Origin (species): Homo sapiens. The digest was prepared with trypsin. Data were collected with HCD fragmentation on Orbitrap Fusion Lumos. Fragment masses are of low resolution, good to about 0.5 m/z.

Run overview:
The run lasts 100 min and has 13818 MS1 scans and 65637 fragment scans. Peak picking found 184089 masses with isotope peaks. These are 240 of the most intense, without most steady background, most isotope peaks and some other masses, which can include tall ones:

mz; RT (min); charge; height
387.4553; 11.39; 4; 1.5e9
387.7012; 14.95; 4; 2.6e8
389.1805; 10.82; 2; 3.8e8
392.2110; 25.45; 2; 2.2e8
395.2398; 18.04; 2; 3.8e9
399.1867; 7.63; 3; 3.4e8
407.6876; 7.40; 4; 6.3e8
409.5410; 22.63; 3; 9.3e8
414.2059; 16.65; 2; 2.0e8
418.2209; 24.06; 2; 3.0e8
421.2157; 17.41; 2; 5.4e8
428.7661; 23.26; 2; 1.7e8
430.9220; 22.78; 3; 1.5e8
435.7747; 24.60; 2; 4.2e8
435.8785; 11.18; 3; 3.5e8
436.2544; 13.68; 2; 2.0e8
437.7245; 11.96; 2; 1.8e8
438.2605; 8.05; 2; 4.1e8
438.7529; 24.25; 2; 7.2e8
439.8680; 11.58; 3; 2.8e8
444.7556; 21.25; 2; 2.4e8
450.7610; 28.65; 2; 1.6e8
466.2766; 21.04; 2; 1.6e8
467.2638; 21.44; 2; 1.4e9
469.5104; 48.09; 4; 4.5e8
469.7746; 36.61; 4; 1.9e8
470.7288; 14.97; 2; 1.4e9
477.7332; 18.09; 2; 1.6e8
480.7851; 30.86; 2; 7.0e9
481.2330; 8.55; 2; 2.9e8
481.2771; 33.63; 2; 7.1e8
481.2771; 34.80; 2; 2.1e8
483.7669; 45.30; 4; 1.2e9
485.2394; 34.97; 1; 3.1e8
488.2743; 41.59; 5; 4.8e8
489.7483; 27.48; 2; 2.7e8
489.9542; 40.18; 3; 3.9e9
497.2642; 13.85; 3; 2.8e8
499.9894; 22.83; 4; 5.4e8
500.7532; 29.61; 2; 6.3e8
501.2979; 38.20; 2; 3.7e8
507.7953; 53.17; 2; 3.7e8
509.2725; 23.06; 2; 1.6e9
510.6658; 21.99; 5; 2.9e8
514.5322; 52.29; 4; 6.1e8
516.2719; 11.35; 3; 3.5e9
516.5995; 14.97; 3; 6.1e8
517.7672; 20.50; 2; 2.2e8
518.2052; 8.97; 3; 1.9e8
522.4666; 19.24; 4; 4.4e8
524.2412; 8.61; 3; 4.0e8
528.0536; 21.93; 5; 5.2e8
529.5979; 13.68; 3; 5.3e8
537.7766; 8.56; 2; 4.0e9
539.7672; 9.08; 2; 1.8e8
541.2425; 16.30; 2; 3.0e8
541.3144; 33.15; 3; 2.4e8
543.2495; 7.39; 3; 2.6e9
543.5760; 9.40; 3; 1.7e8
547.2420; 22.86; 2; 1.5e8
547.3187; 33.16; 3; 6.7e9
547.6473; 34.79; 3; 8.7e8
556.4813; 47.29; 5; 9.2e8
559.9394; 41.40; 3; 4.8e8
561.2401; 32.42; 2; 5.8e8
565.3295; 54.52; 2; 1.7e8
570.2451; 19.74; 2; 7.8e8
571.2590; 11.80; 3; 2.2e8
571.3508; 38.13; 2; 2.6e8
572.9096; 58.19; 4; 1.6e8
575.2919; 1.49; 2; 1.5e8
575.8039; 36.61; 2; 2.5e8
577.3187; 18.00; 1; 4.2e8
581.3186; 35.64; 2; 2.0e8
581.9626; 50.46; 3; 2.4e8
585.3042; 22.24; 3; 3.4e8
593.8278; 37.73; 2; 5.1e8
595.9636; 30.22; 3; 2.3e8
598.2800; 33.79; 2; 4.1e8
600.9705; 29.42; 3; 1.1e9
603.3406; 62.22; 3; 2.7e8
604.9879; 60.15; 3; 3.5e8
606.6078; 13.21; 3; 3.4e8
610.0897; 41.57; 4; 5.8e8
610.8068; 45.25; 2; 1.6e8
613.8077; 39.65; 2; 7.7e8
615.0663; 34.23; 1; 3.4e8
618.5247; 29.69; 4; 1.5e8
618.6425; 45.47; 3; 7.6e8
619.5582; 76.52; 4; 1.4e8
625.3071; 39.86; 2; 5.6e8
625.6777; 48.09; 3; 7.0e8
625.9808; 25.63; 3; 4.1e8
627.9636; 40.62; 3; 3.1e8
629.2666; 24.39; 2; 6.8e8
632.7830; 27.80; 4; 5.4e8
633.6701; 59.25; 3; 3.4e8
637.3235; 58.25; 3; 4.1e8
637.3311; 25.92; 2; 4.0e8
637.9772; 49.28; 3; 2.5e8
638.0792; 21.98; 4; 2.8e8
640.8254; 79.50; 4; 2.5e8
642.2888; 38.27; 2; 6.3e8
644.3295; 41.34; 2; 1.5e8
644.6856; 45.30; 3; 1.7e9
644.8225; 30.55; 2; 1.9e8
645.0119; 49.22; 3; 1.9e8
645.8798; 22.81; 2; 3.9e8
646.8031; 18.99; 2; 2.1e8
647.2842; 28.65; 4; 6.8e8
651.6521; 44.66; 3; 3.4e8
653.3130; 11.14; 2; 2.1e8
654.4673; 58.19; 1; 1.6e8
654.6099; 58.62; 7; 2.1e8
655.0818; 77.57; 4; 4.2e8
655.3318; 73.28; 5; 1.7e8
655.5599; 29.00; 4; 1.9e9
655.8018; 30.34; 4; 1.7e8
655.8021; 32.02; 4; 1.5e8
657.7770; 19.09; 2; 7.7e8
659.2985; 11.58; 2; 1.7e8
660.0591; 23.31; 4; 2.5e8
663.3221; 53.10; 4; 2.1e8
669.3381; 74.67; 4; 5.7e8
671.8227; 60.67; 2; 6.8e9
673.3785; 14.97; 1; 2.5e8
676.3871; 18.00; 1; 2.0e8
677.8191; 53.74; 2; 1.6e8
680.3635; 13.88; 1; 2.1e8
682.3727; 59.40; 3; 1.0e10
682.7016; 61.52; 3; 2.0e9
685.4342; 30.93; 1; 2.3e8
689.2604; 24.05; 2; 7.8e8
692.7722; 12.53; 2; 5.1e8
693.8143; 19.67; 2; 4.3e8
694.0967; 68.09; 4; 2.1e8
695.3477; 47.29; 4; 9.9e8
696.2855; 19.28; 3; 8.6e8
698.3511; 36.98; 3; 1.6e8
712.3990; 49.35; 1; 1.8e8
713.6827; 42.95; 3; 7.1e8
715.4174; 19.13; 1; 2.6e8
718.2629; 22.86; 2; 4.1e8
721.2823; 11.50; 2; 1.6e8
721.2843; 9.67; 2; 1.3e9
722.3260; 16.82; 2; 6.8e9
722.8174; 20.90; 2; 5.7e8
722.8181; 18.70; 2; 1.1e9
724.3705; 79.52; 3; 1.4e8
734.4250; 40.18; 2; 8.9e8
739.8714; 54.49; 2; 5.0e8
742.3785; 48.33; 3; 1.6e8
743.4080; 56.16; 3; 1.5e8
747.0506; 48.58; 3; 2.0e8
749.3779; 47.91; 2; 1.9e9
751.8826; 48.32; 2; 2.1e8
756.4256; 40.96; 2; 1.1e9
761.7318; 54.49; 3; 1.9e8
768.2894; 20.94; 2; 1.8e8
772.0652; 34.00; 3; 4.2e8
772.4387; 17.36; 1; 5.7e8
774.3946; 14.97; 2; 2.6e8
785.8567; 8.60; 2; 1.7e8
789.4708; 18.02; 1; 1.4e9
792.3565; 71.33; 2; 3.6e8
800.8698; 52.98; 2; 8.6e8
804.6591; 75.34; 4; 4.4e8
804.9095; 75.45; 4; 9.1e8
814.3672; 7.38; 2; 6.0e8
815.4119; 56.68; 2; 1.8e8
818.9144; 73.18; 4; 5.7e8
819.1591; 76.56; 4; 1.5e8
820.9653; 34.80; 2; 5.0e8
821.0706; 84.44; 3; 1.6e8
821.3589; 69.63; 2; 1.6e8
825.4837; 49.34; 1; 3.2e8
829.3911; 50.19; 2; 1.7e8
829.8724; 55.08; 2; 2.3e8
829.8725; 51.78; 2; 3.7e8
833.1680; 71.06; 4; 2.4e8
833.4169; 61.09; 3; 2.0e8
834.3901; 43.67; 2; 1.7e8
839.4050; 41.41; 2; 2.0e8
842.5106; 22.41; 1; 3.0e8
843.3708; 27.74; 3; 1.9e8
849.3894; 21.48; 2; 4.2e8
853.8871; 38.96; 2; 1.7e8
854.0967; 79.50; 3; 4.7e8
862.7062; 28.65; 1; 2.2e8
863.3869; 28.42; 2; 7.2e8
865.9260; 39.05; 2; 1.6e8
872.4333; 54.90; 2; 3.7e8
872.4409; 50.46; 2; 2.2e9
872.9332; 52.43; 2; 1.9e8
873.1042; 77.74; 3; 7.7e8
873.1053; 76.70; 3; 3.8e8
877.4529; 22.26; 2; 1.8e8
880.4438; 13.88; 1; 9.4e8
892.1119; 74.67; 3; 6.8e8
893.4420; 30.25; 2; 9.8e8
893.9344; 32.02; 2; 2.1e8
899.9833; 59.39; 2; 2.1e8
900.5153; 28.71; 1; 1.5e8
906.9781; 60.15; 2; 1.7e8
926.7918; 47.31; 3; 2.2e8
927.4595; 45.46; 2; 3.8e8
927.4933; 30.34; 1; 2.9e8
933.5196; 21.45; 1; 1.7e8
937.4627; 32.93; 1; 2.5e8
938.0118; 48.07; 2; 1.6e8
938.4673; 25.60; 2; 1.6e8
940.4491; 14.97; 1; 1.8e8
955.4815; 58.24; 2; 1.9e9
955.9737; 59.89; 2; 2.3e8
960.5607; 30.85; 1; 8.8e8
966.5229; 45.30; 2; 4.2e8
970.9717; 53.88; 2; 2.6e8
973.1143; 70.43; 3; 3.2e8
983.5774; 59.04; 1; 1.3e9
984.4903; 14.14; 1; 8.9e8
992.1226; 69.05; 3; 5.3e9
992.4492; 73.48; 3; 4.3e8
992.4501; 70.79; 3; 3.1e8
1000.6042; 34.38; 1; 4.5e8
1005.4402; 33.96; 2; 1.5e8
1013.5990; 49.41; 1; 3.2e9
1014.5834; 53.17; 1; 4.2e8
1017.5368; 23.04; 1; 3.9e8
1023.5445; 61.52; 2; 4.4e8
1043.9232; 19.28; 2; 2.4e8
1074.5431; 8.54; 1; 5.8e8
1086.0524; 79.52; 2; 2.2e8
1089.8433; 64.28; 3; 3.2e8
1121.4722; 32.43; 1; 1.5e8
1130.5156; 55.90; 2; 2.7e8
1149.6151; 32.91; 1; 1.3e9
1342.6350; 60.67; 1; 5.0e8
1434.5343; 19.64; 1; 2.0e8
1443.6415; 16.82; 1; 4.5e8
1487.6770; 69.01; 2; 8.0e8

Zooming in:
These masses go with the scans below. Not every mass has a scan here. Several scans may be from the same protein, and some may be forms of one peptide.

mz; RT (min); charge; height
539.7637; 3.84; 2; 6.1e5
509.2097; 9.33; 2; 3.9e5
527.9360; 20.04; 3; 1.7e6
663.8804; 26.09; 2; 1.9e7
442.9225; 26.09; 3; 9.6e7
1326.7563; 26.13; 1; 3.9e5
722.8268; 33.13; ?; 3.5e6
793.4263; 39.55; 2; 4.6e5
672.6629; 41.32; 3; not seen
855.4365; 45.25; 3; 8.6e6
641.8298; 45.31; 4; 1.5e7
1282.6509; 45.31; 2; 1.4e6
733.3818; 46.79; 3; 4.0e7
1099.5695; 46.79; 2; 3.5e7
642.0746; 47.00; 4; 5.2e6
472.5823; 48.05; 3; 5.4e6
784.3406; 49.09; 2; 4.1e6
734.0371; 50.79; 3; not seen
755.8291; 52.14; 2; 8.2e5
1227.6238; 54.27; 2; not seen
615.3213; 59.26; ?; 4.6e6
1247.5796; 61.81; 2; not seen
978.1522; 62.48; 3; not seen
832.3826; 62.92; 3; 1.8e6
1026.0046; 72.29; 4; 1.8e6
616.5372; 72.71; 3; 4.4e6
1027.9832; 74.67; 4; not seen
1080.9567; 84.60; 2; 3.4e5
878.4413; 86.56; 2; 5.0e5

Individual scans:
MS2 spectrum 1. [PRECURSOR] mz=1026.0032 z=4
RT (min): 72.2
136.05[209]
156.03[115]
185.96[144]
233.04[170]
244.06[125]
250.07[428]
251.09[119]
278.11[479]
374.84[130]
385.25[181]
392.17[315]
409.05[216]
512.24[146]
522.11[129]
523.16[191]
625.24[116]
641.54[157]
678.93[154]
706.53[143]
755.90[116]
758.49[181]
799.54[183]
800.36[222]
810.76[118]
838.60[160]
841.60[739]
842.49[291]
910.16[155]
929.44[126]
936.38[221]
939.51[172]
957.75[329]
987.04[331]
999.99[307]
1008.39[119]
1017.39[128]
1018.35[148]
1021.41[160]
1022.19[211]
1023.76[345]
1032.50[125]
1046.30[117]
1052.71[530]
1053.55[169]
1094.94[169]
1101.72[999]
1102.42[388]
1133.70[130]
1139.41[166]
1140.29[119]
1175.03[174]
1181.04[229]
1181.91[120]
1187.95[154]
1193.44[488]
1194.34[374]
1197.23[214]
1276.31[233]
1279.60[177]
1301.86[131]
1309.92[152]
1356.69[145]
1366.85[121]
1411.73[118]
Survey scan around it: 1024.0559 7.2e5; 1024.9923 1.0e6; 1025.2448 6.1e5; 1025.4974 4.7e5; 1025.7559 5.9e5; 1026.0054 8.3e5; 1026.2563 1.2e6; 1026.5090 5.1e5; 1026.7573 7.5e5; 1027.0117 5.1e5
Interpretation: NYNMYIFPVHWQFGQLDQHPIDGYLSHTELAPLR isolated at M+1
Assignment confidence: tentative, 50%
Competing matches: NYNMYIFPVHWQFGQLDQ[+0.9840]HPIDGYLSHTELAPLR - doubtful, 20%; NYNMYIFPVHWQFGQ[+0.9840]LDQHPIDGYLSHTELAPLR - doubtful, 10%
Protein: SPARC (SPARC, P09486)
Labelled peaks, assuming the first: 136.05 is Y immonium | 250.07 is a2 | 278.11 is b2 | 385.25 is y3 | 392.17 is b3 | 512.24 is y9(2+) | 523.16 is b4 | 678.93 is y12(2+) | 799.54 is y7 | 841.60 is y15(2+) | 910.16 is y16(2+) | 929.44 is b7-NH3 | 936.38 is y8 | 987.04 is y25(3+) | 1021.41 is precursor-H2O(4+) | 1023.76 is y9 | 1181.04 is y21(2+) | 1193.44 is y30(3+) | 1279.60 is b10 | 1356.69 is y12

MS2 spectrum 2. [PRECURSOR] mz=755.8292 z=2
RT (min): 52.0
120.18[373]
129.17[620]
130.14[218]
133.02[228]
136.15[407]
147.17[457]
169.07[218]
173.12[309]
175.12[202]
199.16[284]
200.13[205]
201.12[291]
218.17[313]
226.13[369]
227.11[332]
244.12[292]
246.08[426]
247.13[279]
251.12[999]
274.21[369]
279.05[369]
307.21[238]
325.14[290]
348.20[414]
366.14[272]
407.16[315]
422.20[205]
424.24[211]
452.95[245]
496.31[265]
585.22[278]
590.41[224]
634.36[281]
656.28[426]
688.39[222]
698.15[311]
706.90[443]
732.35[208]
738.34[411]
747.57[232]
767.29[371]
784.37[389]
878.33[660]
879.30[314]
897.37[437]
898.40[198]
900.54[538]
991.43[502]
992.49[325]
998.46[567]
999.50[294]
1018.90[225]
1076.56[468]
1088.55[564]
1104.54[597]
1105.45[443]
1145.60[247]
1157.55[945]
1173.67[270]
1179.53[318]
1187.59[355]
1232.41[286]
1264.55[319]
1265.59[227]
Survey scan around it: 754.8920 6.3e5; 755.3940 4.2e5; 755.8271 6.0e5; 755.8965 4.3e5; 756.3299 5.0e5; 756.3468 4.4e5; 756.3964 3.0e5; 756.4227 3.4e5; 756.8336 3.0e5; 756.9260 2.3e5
Interpretation: DYSFTIQAYDCGK
Assignment confidence: confident, 99%
Protein: Calsyntenin-1 (CLSTN1, O94985)
Labelled peaks: 120.18 is F immonium | 129.17 is y1-H2O | 136.15 is Y immonium | 147.17 is y1 | 251.12 is a2 | 279.05 is b2 | 307.21 is y3 | 348.20 is b3-H2O | 366.14 is b3 | 422.20 is y4 | 585.22 is y5 | 656.28 is y6 | 784.37 is y7 | 897.37 is y8 | 898.40 is y8 M+1 | 998.46 is y9 | 999.50 is y9 M+1 | 1145.60 is y10

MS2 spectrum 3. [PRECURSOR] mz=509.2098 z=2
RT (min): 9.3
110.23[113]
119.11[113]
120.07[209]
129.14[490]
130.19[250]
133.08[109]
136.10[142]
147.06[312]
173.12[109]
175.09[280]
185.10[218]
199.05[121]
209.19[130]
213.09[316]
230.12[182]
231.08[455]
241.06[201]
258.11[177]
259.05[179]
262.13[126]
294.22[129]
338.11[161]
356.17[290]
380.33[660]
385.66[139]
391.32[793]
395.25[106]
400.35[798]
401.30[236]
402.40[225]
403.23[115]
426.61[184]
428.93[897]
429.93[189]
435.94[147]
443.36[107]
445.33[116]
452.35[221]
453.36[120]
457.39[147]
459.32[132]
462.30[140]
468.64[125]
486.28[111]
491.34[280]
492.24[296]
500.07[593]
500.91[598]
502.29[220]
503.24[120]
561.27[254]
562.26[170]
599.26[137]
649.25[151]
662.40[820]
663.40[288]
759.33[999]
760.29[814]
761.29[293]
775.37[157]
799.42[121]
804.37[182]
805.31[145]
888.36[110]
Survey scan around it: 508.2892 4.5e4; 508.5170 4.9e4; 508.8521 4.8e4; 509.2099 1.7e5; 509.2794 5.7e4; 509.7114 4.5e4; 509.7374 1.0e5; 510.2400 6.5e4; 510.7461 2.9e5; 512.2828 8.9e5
Interpretation: EENEDPER
Assignment confidence: fairly confident, 95%
Protein: Partitioning defective 3 homolog B (PARD3B, Q8TEW8)
Labelled peaks: 175.09 is y1 | 231.08 is a2 | 241.06 is b2-H2O | 259.05 is b2 | 356.17 is b3-NH3 | 380.33 is y6(2+) | 500.07 is precursor-H2O(2+) | 502.29 is b4 | 599.26 is b5-H2O | 759.33 is y6 | 888.36 is y7

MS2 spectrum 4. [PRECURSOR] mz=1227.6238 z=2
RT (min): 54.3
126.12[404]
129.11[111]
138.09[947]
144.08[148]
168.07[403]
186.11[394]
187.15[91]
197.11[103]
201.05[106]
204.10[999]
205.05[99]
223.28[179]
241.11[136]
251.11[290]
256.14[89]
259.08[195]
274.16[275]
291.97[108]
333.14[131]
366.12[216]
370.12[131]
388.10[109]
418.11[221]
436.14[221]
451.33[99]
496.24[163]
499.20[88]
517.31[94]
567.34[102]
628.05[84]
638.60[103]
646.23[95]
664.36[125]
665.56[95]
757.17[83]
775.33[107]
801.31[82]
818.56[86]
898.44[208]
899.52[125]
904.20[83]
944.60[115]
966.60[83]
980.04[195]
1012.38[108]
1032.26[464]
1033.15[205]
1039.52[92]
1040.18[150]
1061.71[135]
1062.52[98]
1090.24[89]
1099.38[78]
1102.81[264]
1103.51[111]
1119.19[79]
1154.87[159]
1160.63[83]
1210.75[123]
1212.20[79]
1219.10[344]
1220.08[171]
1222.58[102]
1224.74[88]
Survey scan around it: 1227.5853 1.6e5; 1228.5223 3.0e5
Interpretation: HLSLLTTLSNRVCSQYAAYGEK
Assignment confidence: confident, 99%
Protein: Vitamin D-binding protein (GC, P02774)
Labelled peaks: 129.11 is y1-H2O | 223.28 is a2 | 251.11 is b2 | 259.08 is y2-NH3 | 333.14 is y3 | 451.33 is b4 | 496.24 is y4 | 567.34 is y5 | 801.31 is y7 | 966.60 is b9 | 1102.81 is y20(2+) | 1119.19 is y10 | 1219.10 is precursor-H2O(2+)

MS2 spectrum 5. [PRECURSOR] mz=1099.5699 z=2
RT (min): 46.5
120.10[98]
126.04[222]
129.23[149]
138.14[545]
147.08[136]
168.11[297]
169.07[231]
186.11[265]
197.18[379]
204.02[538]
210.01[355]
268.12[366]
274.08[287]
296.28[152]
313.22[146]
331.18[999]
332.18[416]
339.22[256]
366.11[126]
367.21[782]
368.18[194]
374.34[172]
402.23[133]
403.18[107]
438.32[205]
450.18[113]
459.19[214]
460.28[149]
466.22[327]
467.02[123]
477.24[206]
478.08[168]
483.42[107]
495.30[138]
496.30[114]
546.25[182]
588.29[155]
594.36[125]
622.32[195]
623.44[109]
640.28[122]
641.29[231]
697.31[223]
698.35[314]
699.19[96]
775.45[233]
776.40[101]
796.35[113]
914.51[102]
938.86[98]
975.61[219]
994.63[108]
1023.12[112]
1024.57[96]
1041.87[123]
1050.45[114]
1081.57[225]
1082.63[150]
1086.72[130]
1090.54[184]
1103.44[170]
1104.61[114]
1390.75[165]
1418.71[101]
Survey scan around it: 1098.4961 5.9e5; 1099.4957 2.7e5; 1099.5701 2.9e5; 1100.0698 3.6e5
Interpretation: VPVAVQGEDTVQSLTQGDGVAK
Assignment confidence: confident, 99%
Protein: Complement C3 (C3, P01024)
Labelled peaks: 129.23 is y1-H2O | 147.08 is y1 | 197.18 is b2 | 268.12 is a3 | 296.28 is b3 | 339.22 is a4 | 367.21 is b4 | 368.18 is b4 M+1 | 374.34 is y4 | 438.32 is a5 | 466.22 is b5 | 546.25 is y6 | 594.36 is b6 | 775.45 is y8 | 776.40 is y8 M+1 | 975.61 is y10 | 1090.54 is precursor-H2O(2+) | 1103.44 is y11 | 1104.61 is y11 M+1 | 1418.71 is y14

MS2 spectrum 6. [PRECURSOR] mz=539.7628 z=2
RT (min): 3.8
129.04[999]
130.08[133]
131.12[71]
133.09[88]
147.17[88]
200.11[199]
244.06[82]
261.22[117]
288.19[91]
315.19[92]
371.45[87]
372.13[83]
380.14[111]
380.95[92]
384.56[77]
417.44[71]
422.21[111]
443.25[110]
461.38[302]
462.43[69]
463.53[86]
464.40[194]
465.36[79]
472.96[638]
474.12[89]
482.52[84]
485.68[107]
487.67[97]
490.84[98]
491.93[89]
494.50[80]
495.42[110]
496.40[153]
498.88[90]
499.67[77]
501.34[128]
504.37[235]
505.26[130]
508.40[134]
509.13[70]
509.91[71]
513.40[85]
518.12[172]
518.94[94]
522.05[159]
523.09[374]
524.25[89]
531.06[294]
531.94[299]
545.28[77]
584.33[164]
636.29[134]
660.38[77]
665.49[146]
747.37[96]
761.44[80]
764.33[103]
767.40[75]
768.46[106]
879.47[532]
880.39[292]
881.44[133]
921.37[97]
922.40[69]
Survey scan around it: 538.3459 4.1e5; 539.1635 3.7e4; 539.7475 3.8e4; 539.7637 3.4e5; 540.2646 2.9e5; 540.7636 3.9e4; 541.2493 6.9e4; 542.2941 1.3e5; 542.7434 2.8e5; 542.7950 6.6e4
Interpretation: AKDQLTC[+57.0215]N[+0.9840]K
Assignment confidence: fairly confident, 95%
Protein: Complement C3 (C3, P01024)
Labelled peaks: 129.04 is y1-H2O | 147.17 is y1 | 200.11 is b2 | 315.19 is b3 | 422.21 is y3 | 443.25 is b4 | 504.37 is y8(2+) | 523.09 is y4 | 524.25 is y4 M+1 | 636.29 is y5 | 764.33 is y6 | 879.47 is y7 | 880.39 is y7 M+1

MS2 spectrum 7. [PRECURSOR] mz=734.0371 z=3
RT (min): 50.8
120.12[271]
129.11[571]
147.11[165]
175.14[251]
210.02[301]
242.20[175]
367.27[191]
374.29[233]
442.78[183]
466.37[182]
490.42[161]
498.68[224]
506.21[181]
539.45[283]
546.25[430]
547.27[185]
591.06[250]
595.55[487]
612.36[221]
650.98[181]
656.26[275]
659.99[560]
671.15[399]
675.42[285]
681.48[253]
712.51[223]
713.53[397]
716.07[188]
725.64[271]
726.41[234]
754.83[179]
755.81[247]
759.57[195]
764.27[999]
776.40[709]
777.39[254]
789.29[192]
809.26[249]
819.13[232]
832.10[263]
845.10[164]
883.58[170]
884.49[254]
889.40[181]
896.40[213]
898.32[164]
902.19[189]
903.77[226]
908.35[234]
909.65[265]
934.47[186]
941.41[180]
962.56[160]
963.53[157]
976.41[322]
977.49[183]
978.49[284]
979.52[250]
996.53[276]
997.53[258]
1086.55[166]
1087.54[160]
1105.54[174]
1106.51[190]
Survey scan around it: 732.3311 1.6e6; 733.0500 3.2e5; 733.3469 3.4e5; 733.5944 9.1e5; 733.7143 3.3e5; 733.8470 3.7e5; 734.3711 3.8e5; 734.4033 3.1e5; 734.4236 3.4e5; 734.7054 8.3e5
Compared with scan 5, this peptide measures about 1.96 Da heavier. Recurring here: that scan's b4, b5, y1, y4 and y6.
Interpretation: VPVAVQGEDTVQ[+0.9840]SLTQ[+0.9840]GDGVAK
Assignment confidence: tentative, 55%
Competing matches: VPVAVQ[+0.9840]GEDTVQSLTQ[+0.9840]GDGVAK - tentative, 40%
The peaks do not settle the modification site.
Protein: Complement C3 (C3, P01024)
Labelled peaks, assuming the first: 129.11 is y1-H2O | 147.11 is y1 | 367.27 is b4 | 374.29 is y4 | 466.37 is b5 | 539.45 is b11-H2O(2+) | 546.25 is y6 | 547.27 is y6 M+1 | 656.26 is b13(2+) | 675.42 is y7 | 776.40 is y8 | 777.39 is y8 M+1 | 819.13 is b16-H2O(2+) | 889.40 is y9 | 976.41 is y10 | 977.49 is y10 M+1 | 978.49 is b10-H2O | 996.53 is b10 | 1105.54 is y11

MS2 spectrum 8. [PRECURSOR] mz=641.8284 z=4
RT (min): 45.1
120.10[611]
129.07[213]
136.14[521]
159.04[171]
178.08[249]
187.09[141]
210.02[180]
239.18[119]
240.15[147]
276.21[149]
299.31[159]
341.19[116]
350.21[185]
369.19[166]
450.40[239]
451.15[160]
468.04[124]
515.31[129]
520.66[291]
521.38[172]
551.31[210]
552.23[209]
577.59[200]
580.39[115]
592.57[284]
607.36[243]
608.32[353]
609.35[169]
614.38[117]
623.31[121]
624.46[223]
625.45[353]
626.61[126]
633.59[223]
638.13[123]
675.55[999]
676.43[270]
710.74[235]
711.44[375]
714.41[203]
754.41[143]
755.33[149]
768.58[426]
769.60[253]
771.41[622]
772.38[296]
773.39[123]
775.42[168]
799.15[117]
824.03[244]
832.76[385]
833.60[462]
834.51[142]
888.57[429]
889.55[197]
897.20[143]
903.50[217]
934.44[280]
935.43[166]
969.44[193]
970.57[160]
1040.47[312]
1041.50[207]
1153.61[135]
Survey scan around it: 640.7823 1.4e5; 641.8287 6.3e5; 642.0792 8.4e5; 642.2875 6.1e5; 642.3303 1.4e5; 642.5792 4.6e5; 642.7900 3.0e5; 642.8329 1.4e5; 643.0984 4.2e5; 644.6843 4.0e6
Interpretation: QKPDGVFQEDAPVIHQEMIGGLR
Assignment confidence: confident, 99%
Protein: Complement C3 (C3, P01024)
Labelled peaks: 120.10 is F immonium | 129.07 is b2(2+) | 239.18 is b2-H2O | 240.15 is b2-NH3 | 515.31 is y5 | 577.59 is y10(2+) | 607.36 is b6-H2O | 608.32 is b11(2+) | 625.45 is b6 | 626.61 is b6 M+1 | 675.55 is y12(2+) | 710.74 is y13(2+) | 755.33 is b7-NH3 | 768.58 is y14(2+) | 775.42 is y7 | 832.76 is y15(2+) | 897.20 is y16(2+) | 903.50 is y8 | 1040.47 is y9 | 1041.50 is y9 M+1 | 1153.61 is y10

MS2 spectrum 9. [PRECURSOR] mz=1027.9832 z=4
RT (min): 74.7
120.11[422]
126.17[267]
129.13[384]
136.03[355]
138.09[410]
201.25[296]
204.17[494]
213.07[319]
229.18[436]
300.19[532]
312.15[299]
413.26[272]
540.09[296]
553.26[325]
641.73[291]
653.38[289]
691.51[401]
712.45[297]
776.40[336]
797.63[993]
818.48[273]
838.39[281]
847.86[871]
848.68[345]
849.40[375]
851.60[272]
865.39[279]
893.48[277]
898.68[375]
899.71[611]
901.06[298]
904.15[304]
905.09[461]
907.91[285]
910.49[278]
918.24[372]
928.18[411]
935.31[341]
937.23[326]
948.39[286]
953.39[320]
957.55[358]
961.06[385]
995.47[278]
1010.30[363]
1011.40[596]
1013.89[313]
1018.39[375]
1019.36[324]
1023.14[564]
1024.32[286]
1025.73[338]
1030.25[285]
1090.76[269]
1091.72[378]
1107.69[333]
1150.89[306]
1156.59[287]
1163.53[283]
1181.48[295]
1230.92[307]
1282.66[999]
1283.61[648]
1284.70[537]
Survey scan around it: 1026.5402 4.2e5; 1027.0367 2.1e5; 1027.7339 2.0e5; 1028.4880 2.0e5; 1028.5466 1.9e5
Interpretation: VEAVDADC[+57.0215]SPQ[+0.9840]FSQIC[+57.0215]SYEIITPDVPFTVDKDGYIK isolated at M+1
Assignment confidence: tentative, 45%
Competing matches: VEAVDADC[+57.0215]SPQFSQ[+0.9840]IC[+57.0215]SYEIITPDVPFTVDKDGYIK isolated at M+1 - tentative, 40%
Protein: Calsyntenin-1 (CLSTN1, O94985)
Labelled peaks, assuming the first: 120.11 is F immonium | 129.13 is y1-H2O | 136.03 is Y immonium | 201.25 is a2 | 229.18 is b2 | 300.19 is b3 | 641.73 is y11(2+) | 691.51 is y12(2+) | 797.63 is y14(2+) | 838.39 is y7 | 948.39 is b17(2+) | 1025.73 is y18(2+) | 1030.25 is b18(2+) | 1150.89 is y20(2+) or b20(2+) | 1156.59 is b11-NH3 | 1230.92 is y21(2+) | 1282.66 is y11 | 1283.61 is y11 M+1

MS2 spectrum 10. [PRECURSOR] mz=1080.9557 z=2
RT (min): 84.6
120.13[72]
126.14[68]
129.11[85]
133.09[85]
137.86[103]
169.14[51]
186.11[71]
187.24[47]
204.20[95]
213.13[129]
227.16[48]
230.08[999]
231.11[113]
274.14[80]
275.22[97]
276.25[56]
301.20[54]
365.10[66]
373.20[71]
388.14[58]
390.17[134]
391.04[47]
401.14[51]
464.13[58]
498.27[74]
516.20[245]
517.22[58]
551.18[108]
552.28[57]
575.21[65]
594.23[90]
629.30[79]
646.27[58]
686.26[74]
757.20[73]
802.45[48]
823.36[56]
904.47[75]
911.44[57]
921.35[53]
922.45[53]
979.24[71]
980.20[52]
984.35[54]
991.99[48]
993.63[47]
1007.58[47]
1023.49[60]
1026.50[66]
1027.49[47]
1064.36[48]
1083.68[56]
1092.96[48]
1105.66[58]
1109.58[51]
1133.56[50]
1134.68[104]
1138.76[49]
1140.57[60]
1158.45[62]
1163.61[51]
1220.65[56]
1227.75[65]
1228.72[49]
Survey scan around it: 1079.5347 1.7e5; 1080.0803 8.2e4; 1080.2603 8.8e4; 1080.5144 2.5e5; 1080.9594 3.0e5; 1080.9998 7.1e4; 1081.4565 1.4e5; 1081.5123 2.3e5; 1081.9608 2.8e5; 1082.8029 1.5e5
Interpretation: QC[+57.0215]Q[+0.9840]DLGAFTESMVVFGC[+57.0215]PN
Assignment confidence: fairly confident, 85%
Protein: Complement C3 (C3, P01024)
Labelled peaks: 120.13 is F immonium | 133.09 is y1 | 213.13 is y2-NH3 | 230.08 is y2 | 373.20 is y3-NH3 | 390.17 is y3 or a3 | 401.14 is b3-NH3 | 516.20 is b4-NH3 | 517.22 is b4-NH3 M+1 | 594.23 is y5 | 629.30 is b5-NH3 | 646.27 is b5 | 686.26 is b6-NH3 | 757.20 is b7-NH3 | 904.47 is b8-NH3 | 921.35 is b8 | 1133.56 is b10-H2O

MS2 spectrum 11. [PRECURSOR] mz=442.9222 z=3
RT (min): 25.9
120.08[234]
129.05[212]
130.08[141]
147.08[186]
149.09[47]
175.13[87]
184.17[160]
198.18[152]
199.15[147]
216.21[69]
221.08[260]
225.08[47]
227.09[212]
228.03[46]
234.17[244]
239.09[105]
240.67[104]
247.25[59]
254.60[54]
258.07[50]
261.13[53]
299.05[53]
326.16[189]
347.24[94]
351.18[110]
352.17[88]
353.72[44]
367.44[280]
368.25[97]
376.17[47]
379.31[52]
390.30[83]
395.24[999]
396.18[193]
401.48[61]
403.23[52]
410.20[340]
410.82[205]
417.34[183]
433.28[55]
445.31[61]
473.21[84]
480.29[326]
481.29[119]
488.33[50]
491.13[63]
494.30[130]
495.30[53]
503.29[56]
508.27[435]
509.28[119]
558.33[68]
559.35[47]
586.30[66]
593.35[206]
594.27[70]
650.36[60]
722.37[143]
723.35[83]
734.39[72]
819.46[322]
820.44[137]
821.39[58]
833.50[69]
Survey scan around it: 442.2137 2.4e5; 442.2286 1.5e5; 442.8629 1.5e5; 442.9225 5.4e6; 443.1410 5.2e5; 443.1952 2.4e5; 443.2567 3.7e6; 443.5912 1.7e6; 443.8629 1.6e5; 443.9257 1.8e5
Interpretation: RTHLPEVFLSK
Assignment confidence: confident, 99%
Protein: Vitamin D-binding protein (GC, P02774)
Labelled peaks: 120.08 is F immonium | 129.05 is y1-H2O or a1 | 147.08 is y1 | 198.18 is b3(2+) | 216.21 is y2-H2O | 234.17 is y2 | 254.60 is b4(2+) | 258.07 is b2 | 347.24 is y3 | 395.24 is b3 | 396.18 is b3 M+1 | 410.20 is y7(2+) | 417.34 is b7(2+) | 480.29 is a4 | 494.30 is y4 | 495.30 is y4 M+1 | 508.27 is b4 | 509.28 is b4 M+1 | 593.35 is y5 | 594.27 is y5 M+1 | 722.37 is y6 | 723.35 is y6 M+1 | 734.39 is b6 | 819.46 is y7 | 820.44 is y7 M+1 | 833.50 is b7

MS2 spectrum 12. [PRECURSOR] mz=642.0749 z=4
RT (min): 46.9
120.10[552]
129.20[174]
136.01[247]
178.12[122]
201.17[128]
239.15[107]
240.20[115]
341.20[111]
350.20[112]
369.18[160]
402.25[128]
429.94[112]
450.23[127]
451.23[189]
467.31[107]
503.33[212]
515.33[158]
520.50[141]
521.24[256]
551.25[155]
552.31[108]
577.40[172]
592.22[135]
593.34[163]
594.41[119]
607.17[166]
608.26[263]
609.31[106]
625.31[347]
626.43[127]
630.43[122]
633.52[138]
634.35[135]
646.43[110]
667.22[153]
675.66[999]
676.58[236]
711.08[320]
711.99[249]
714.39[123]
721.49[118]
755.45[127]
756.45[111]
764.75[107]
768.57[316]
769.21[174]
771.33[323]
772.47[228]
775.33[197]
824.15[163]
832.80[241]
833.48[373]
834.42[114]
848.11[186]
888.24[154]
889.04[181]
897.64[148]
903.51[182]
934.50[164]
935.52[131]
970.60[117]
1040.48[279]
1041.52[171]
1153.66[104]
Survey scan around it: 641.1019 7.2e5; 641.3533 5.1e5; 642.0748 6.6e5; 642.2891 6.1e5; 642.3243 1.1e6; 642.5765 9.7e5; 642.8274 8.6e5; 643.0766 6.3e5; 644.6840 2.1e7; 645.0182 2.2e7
Compared with scan 8, this peptide measures about 0.99 Da heavier. Recurring here: scan 8's y9, y10, y10(2+), y12(2+), y13(2+), y14(2+), y15(2+) and y16(2+).
Interpretation: QKPDGVFQ[+0.9840]EDAPVIHQEMIGGLR
Assignment confidence: leaning, 65%
Competing matches: Q[+0.9840]KPDGVFQEDAPVIHQEMIGGLR - doubtful, 15%
The peaks do not settle the modification site.
Protein: Complement C3 (C3, P01024), if the peptide is right
Labelled peaks, assuming the first: 120.10 is F immonium | 129.20 is b2(2+) | 239.15 is b2-H2O | 240.20 is b2-NH3 | 402.25 is y4 | 451.23 is b4-H2O or b8(2+) | 515.33 is y5 | 577.40 is y10(2+) | 608.26 is b6-NH3 | 609.31 is b6-NH3 M+1 | 625.31 is b6 | 626.43 is b6 M+1 | 646.43 is y6 | 675.66 is y12(2+) | 711.08 is y13(2+) | 768.57 is y14(2+) | 775.33 is y7 | 832.80 is y15(2+) | 897.64 is y16(2+) | 903.51 is y8 | 1040.48 is y9 | 1041.52 is y9 M+1 | 1153.66 is y10

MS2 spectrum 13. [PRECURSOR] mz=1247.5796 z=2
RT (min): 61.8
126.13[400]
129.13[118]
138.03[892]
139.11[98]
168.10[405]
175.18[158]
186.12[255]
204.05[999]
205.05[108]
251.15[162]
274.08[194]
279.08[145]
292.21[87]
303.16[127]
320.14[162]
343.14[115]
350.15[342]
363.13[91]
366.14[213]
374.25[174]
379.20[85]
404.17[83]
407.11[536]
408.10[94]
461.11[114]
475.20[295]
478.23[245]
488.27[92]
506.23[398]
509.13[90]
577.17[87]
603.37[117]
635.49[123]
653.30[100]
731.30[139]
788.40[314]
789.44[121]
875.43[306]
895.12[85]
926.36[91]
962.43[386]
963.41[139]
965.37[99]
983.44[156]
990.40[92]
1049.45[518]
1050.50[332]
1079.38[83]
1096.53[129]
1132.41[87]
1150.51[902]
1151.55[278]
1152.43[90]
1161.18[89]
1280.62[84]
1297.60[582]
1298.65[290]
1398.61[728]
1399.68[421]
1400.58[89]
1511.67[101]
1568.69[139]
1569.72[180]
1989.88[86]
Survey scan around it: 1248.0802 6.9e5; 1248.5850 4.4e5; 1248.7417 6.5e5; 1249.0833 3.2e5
Interpretation: DYAGVFSDAGLTFTSSSGQQTAQR
Assignment confidence: confident, 99%
Protein: Complement C3 (C3, P01024)
Labelled peaks: 175.18 is y1 | 251.15 is a2 | 279.08 is b2 | 303.16 is y2 | 350.15 is b3 | 374.25 is y3 | 379.20 is a4 | 407.11 is b4 | 408.10 is b4 M+1 | 475.20 is y4 | 478.23 is a5 | 488.27 is b5-H2O | 506.23 is b5 | 603.37 is y5 | 653.30 is b6 | 731.30 is y6 | 788.40 is y7 | 789.44 is y7 M+1 | 875.43 is y8 | 926.36 is b9 | 962.43 is y9 | 963.41 is y9 M+1 | 965.37 is b10-H2O | 983.44 is b10 | 1049.45 is y10 | 1050.50 is y10 M+1 | 1096.53 is b11 | 1132.41 is y11-H2O | 1150.51 is y11 | 1151.55 is y11 M+1 | 1280.62 is y12-NH3 | 1297.60 is y12 | 1298.65 is y12 M+1 | 1398.61 is y13 | 1399.68 is y13 M+1 | 1511.67 is y14 | 1568.69 is y15

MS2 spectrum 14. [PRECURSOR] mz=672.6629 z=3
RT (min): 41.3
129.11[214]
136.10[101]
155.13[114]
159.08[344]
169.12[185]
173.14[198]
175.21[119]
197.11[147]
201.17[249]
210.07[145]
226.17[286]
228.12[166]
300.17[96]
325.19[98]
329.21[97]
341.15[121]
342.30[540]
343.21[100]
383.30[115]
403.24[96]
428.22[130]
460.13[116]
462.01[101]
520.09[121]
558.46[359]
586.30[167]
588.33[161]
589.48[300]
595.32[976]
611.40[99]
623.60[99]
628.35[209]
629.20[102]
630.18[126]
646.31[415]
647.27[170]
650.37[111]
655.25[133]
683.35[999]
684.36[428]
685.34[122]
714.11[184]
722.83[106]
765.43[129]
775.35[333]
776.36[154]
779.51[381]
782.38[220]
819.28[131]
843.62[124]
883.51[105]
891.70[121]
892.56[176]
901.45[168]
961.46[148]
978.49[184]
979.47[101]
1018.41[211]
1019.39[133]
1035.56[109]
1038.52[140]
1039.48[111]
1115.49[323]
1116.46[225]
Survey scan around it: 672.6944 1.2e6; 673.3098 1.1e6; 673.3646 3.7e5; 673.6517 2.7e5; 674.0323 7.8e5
Interpretation: ISIKPTC[+57.0215]TPGWQ[+0.9840]GWNNR
Assignment confidence: confident, 98%
Protein: Calsyntenin-1 (CLSTN1, O94985)
Labelled peaks: 159.08 is W immonium | 173.14 is a2 | 175.21 is y1 | 201.17 is b2 | 403.24 is y3 | 558.46 is y9(2+) | 589.48 is y4 | 646.31 is y5 | 647.27 is y5 M+1 | 775.35 is y6 | 776.36 is y6 M+1 | 782.38 is b7-H2O | 883.51 is b8-H2O | 901.45 is b8 | 961.46 is y7 | 1018.41 is y8 | 1019.39 is y8 M+1 | 1115.49 is y9 | 1116.46 is y9 M+1

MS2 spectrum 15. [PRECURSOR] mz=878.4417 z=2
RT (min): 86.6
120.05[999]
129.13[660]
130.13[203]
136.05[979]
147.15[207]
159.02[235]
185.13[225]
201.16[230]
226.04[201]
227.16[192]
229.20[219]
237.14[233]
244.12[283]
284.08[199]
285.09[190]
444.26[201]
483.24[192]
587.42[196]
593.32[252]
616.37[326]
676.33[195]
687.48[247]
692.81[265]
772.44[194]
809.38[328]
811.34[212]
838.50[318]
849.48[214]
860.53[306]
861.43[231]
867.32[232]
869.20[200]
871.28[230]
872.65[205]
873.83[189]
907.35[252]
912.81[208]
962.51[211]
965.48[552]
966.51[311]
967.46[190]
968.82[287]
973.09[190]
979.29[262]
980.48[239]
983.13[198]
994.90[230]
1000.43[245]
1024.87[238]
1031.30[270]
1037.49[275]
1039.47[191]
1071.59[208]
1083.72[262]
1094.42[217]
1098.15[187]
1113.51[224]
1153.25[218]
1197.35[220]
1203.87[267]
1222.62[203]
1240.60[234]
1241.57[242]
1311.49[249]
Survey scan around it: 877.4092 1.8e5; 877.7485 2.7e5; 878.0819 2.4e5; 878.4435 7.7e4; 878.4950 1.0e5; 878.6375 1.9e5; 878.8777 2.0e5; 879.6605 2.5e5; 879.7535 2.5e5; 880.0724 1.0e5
Interpretation: KDC[+57.0215]GPVDTKVPGAGEPK isolated at M+1
Assignment confidence: tentative, 45%
Protein: Cathepsin F (CTSF, Q9UBX1), if the peptide is right
Labelled peaks: 129.13 is y1-H2O | 147.15 is y1 | 226.04 is b2-H2O or y2-H2O | 244.12 is b2 or y2 | 444.26 is b4-NH3 | 483.24 is y5-H2O or y10-H2O(2+) | 676.33 is y14(2+) | 772.44 is b7 | 869.20 is precursor-H2O(2+)

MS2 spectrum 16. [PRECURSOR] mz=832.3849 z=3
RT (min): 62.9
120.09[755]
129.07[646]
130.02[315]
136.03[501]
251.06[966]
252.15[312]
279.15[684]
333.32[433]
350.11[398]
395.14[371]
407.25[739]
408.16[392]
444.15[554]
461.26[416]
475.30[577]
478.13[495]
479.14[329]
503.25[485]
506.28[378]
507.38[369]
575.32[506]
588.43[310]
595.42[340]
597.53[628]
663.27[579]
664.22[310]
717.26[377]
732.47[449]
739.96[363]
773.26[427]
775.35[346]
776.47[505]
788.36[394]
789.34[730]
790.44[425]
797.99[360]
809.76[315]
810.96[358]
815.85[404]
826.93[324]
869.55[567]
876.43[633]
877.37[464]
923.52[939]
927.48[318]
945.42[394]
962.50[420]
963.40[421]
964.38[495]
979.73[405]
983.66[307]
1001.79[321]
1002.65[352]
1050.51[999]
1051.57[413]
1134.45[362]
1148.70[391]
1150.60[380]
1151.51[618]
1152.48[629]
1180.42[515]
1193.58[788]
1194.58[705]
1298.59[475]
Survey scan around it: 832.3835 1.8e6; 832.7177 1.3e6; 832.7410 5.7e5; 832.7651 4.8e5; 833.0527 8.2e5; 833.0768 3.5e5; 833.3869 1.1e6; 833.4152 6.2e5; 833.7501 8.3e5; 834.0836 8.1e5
Against scan 13, the neutral mass is about 0.99 Da heavier. The peaks in common include scan 13's b2, b3, b4, b5 and y4.
Interpretation: DYAGVFSDAGLTFTSSSGQ[+0.9840]QTAQR
Assignment confidence: tentative, 50%
Competing matches: DYAGVFSDAGLTFTSSSGQQ[+0.9840]TAQR - tentative, 40%
The peaks do not settle the modification site.
Protein: Complement C3 (C3, P01024)
Labelled peaks, assuming the first: 120.09 is F immonium | 136.03 is Y immonium | 251.06 is a2 | 279.15 is b2 | 350.11 is b3 | 407.25 is b4 | 475.30 is y4 | 506.28 is b5 | 732.47 is y6 | 789.34 is y7 | 790.44 is y7 M+1 | 876.43 is y8 | 963.40 is y9 | 1050.51 is y10 | 1051.57 is y10 M+1 | 1151.51 is y11 | 1298.59 is y12

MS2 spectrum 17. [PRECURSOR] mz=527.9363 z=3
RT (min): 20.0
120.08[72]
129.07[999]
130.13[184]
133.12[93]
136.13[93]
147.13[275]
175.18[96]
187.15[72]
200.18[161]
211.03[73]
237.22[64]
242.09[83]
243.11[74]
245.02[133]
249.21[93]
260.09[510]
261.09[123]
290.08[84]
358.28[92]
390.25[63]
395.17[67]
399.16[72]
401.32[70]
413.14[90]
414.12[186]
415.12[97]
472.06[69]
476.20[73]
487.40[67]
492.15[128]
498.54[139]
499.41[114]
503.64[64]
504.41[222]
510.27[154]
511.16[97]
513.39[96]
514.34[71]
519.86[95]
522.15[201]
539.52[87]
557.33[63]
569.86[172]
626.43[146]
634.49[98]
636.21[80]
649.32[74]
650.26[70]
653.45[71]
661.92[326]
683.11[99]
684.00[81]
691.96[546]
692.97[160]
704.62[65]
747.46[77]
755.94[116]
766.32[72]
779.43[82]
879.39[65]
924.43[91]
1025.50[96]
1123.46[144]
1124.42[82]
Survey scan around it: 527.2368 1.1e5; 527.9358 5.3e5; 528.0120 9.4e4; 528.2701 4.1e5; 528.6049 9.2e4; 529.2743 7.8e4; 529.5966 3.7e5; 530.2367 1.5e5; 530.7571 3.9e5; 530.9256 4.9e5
Against scan 6, the neutral mass is about 503.28 Da heavier. The peaks in common include that scan's b2 and y1. Shifted by that mass, divided by the ion's charge: scan 6's y8(2+) to 755.94 (y12(2+) here).
Interpretation: AKDQ[+0.9840]LTC[+57.0215]NKFDLK
Assignment confidence: confident, 98%
Protein: Complement C3 (C3, P01024)
Labelled peaks: 120.08 is F immonium | 129.07 is y1-H2O | 147.13 is y1 | 200.18 is b2 | 242.09 is y2-H2O | 260.09 is y2 | 513.39 is y8(2+) | 557.33 is b5 | 569.86 is y9(2+) | 634.49 is y10(2+) | 661.92 is b11(2+) | 691.96 is y11(2+) | 755.94 is y12(2+) | 924.43 is y7 | 1025.50 is y8

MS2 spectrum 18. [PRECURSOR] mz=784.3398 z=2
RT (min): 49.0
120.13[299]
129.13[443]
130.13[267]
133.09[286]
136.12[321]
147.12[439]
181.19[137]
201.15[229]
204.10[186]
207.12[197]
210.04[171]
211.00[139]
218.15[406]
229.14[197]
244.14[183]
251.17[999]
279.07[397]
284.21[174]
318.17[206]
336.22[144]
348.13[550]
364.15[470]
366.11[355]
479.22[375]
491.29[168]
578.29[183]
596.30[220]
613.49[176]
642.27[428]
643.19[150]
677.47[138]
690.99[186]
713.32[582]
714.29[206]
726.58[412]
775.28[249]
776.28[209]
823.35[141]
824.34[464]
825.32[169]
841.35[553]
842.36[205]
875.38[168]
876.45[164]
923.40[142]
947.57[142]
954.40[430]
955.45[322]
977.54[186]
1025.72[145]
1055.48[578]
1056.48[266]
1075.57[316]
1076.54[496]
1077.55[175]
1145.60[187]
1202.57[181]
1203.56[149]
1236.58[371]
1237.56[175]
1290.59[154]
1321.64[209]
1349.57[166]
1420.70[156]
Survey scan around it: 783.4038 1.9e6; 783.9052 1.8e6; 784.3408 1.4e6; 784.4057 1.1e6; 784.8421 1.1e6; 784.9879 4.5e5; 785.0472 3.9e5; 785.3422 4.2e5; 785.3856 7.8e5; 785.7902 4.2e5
Relative to scan 2, this peptide measures about 57.02 Da heavier. Shared peaks include that scan's b2, b3 and y1. Shifted by that mass: scan 2's y3 to 364.15, y4 to 479.22, y5 to 642.27, y6 to 713.32, y7 to 841.35.
Interpretation: DYSFTIQAYDC[+57.0215]GK
Assignment confidence: confident, 99%
Protein: Calsyntenin-1 (CLSTN1, O94985)
Labelled peaks: 120.13 is F immonium | 129.13 is y1-H2O | 136.12 is Y immonium | 147.12 is y1 | 204.10 is y2 | 251.17 is a2 | 279.07 is b2 | 348.13 is b3-H2O | 364.15 is y3 | 366.11 is b3 | 479.22 is y4 | 596.30 is b5-H2O | 642.27 is y5 | 643.19 is y5 M+1 | 713.32 is y6 | 714.29 is y6 M+1 | 775.28 is precursor-H2O(2+) | 823.35 is y7-H2O | 824.34 is y7-NH3 | 825.32 is y7-NH3 M+1 | 841.35 is y7 | 842.36 is y7 M+1 | 954.40 is y8 | 955.45 is y8 M+1 | 1055.48 is y9 | 1056.48 is y9 M+1 | 1202.57 is y10 | 1203.56 is y10 M+1

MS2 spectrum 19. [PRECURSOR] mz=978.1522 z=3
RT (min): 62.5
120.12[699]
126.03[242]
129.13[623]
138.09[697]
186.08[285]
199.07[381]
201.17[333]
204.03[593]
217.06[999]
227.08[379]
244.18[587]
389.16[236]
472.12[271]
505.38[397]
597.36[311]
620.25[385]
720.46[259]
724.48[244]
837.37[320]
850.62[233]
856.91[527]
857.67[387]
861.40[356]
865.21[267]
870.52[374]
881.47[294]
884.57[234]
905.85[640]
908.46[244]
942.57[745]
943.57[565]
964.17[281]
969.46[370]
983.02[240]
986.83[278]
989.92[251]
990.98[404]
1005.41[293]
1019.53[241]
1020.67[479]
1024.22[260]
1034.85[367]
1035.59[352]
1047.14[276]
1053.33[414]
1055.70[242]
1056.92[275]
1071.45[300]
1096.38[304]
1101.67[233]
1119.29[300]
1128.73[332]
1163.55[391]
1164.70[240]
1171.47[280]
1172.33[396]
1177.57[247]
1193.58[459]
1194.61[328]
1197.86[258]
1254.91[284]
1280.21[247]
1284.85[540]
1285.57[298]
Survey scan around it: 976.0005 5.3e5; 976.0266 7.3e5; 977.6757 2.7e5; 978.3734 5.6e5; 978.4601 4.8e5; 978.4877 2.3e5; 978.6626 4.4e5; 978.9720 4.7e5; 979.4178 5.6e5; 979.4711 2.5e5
Interpretation: SEFPESWLWNVEDLKEPPKN[+0.9840]GISTK isolated at M+1
Assignment confidence: leaning, 80%
Competing matches: SEFPESWLWN[+0.9840]VEDLKEPPKN[+0.9840]GISTK - doubtful, 5%
A deamidated peptide is hard to tell from a heavier isotope of the unmodified one.
Protein: Complement C3 (C3, P01024)
Labelled peaks, assuming the first: 120.12 is F immonium | 129.13 is y1-H2O | 199.07 is b2-H2O | 217.06 is b2 | 472.12 is y9(2+) | 505.38 is y5 | 620.25 is y6 | 856.91 is y22(3+) | 905.85 is y23(3+) | 942.57 is y9 | 943.57 is y9 M+1 | 1071.45 is y10 | 1171.47 is y20(2+) | 1284.85 is y22(2+)

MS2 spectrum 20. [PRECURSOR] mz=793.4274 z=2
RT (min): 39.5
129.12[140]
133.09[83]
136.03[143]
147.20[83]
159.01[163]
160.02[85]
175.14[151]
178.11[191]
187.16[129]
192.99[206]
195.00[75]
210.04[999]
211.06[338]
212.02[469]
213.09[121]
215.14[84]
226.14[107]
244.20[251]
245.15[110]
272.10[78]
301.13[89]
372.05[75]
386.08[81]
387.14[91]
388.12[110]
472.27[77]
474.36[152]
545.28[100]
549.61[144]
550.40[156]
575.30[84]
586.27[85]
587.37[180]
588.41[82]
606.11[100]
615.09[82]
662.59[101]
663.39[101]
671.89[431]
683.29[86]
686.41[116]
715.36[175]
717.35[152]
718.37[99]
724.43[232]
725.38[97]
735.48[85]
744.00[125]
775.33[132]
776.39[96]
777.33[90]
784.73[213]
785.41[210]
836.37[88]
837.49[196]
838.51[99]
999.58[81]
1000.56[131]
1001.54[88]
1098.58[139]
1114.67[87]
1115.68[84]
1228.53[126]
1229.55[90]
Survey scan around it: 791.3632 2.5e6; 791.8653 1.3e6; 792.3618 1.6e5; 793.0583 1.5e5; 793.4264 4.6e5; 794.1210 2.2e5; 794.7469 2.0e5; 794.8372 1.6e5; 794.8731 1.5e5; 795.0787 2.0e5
Interpretation: VGNSNNYLHLSVLR
Assignment confidence: confident, 98%
Protein: Complement C3 (C3, P01024)
Labelled peaks: 129.12 is a2 | 136.03 is Y immonium | 175.14 is y1 | 387.14 is y3 | 472.27 is b5 | 474.36 is y4 | 586.27 is b6 | 587.37 is y5 | 588.41 is y5 M+1 | 615.09 is y10(2+) | 715.36 is y12(2+) | 724.43 is y6 | 725.38 is y6 M+1 | 744.00 is y13(2+) | 837.49 is y7 | 838.51 is y7 M+1 | 999.58 is b9 | 1000.56 is y8 | 1001.54 is y8 M+1 | 1114.67 is y9 | 1228.53 is y10 | 1229.55 is y10 M+1

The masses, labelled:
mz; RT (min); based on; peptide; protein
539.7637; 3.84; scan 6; AKDQLTC[+57.0215]N[+0.9840]K; C3
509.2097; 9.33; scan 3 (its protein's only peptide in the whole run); EENEDPER; PARD3B (rests on one peptide)
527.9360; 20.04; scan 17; AKDQ[+0.9840]LTC[+57.0215]NKFDLK; C3
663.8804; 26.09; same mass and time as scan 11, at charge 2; RTHLPEVFLSK; GC
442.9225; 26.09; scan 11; RTHLPEVFLSK; GC
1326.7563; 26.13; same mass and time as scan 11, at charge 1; RTHLPEVFLSK; GC
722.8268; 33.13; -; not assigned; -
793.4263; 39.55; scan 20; VGNSNNYLHLSVLR; C3
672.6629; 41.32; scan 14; ISIKPTC[+57.0215]TPGWQ[+0.9840]GWNNR; CLSTN1
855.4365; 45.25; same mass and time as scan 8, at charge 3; QKPDGVFQEDAPVIHQEMIGGLR; C3
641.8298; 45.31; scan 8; QKPDGVFQEDAPVIHQEMIGGLR; C3
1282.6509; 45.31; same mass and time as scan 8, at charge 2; QKPDGVFQEDAPVIHQEMIGGLR; C3
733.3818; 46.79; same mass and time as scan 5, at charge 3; VPVAVQGEDTVQSLTQGDGVAK; C3
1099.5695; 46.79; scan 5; VPVAVQGEDTVQSLTQGDGVAK; C3
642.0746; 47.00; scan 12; QKPDGVFQ[+0.9840]EDAPVIHQEMIGGLR (uncertain); C3, if the peptide is right
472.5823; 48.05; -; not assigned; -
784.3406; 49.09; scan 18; DYSFTIQAYDC[+57.0215]GK; CLSTN1
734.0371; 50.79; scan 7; VPVAVQGEDTVQ[+0.9840]SLTQ[+0.9840]GDGVAK (site uncertain); C3
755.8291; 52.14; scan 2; DYSFTIQAYDCGK; CLSTN1
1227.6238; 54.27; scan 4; HLSLLTTLSNRVCSQYAAYGEK; GC
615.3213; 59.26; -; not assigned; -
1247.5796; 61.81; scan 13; DYAGVFSDAGLTFTSSSGQQTAQR; C3
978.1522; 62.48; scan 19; SEFPESWLWNVEDLKEPPKN[+0.9840]GISTK isolated at M+1 (uncertain); C3
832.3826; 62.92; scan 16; DYAGVFSDAGLTFTSSSGQ[+0.9840]QTAQR (site uncertain); C3
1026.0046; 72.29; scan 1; NYNMYIFPVHWQFGQLDQHPIDGYLSHTELAPLR isolated at M+1 (modification uncertain); SPARC
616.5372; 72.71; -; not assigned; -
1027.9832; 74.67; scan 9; VEAVDADC[+57.0215]SPQ[+0.9840]FSQIC[+57.0215]SYEIITPDVPFTVDKDGYIK isolated at M+1 (uncertain); CLSTN1
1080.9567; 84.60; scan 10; QC[+57.0215]Q[+0.9840]DLGAFTESMVVFGC[+57.0215]PN; C3
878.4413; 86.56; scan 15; KDC[+57.0215]GPVDTKVPGAGEPK isolated at M+1 (only a guess); CTSF, if the peptide is right

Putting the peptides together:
- Scans 2, 9, 14 and 18: 3 peptides of Calsyntenin-1 (CLSTN1, O94985). These scans cover residues 123-135, 185-220 and 255-271 of its 981 residues.
- Scans 4 and 11: 2 peptides of Vitamin D-binding protein (GC, P02774). These scans cover residues 208-229 and 353-363 of its 474 residues.
- Scans 5, 6, 7, 8, 10, 13, 16, 17, 19 and 20: 8 peptides of Complement C3 (C3, P01024). These scans cover residues 387-408, 449-462, 634-657, 765-789, 1112-1134, 1352-1364 and 1645-1663 of its 1663 residues. Scan 12 may belong here too.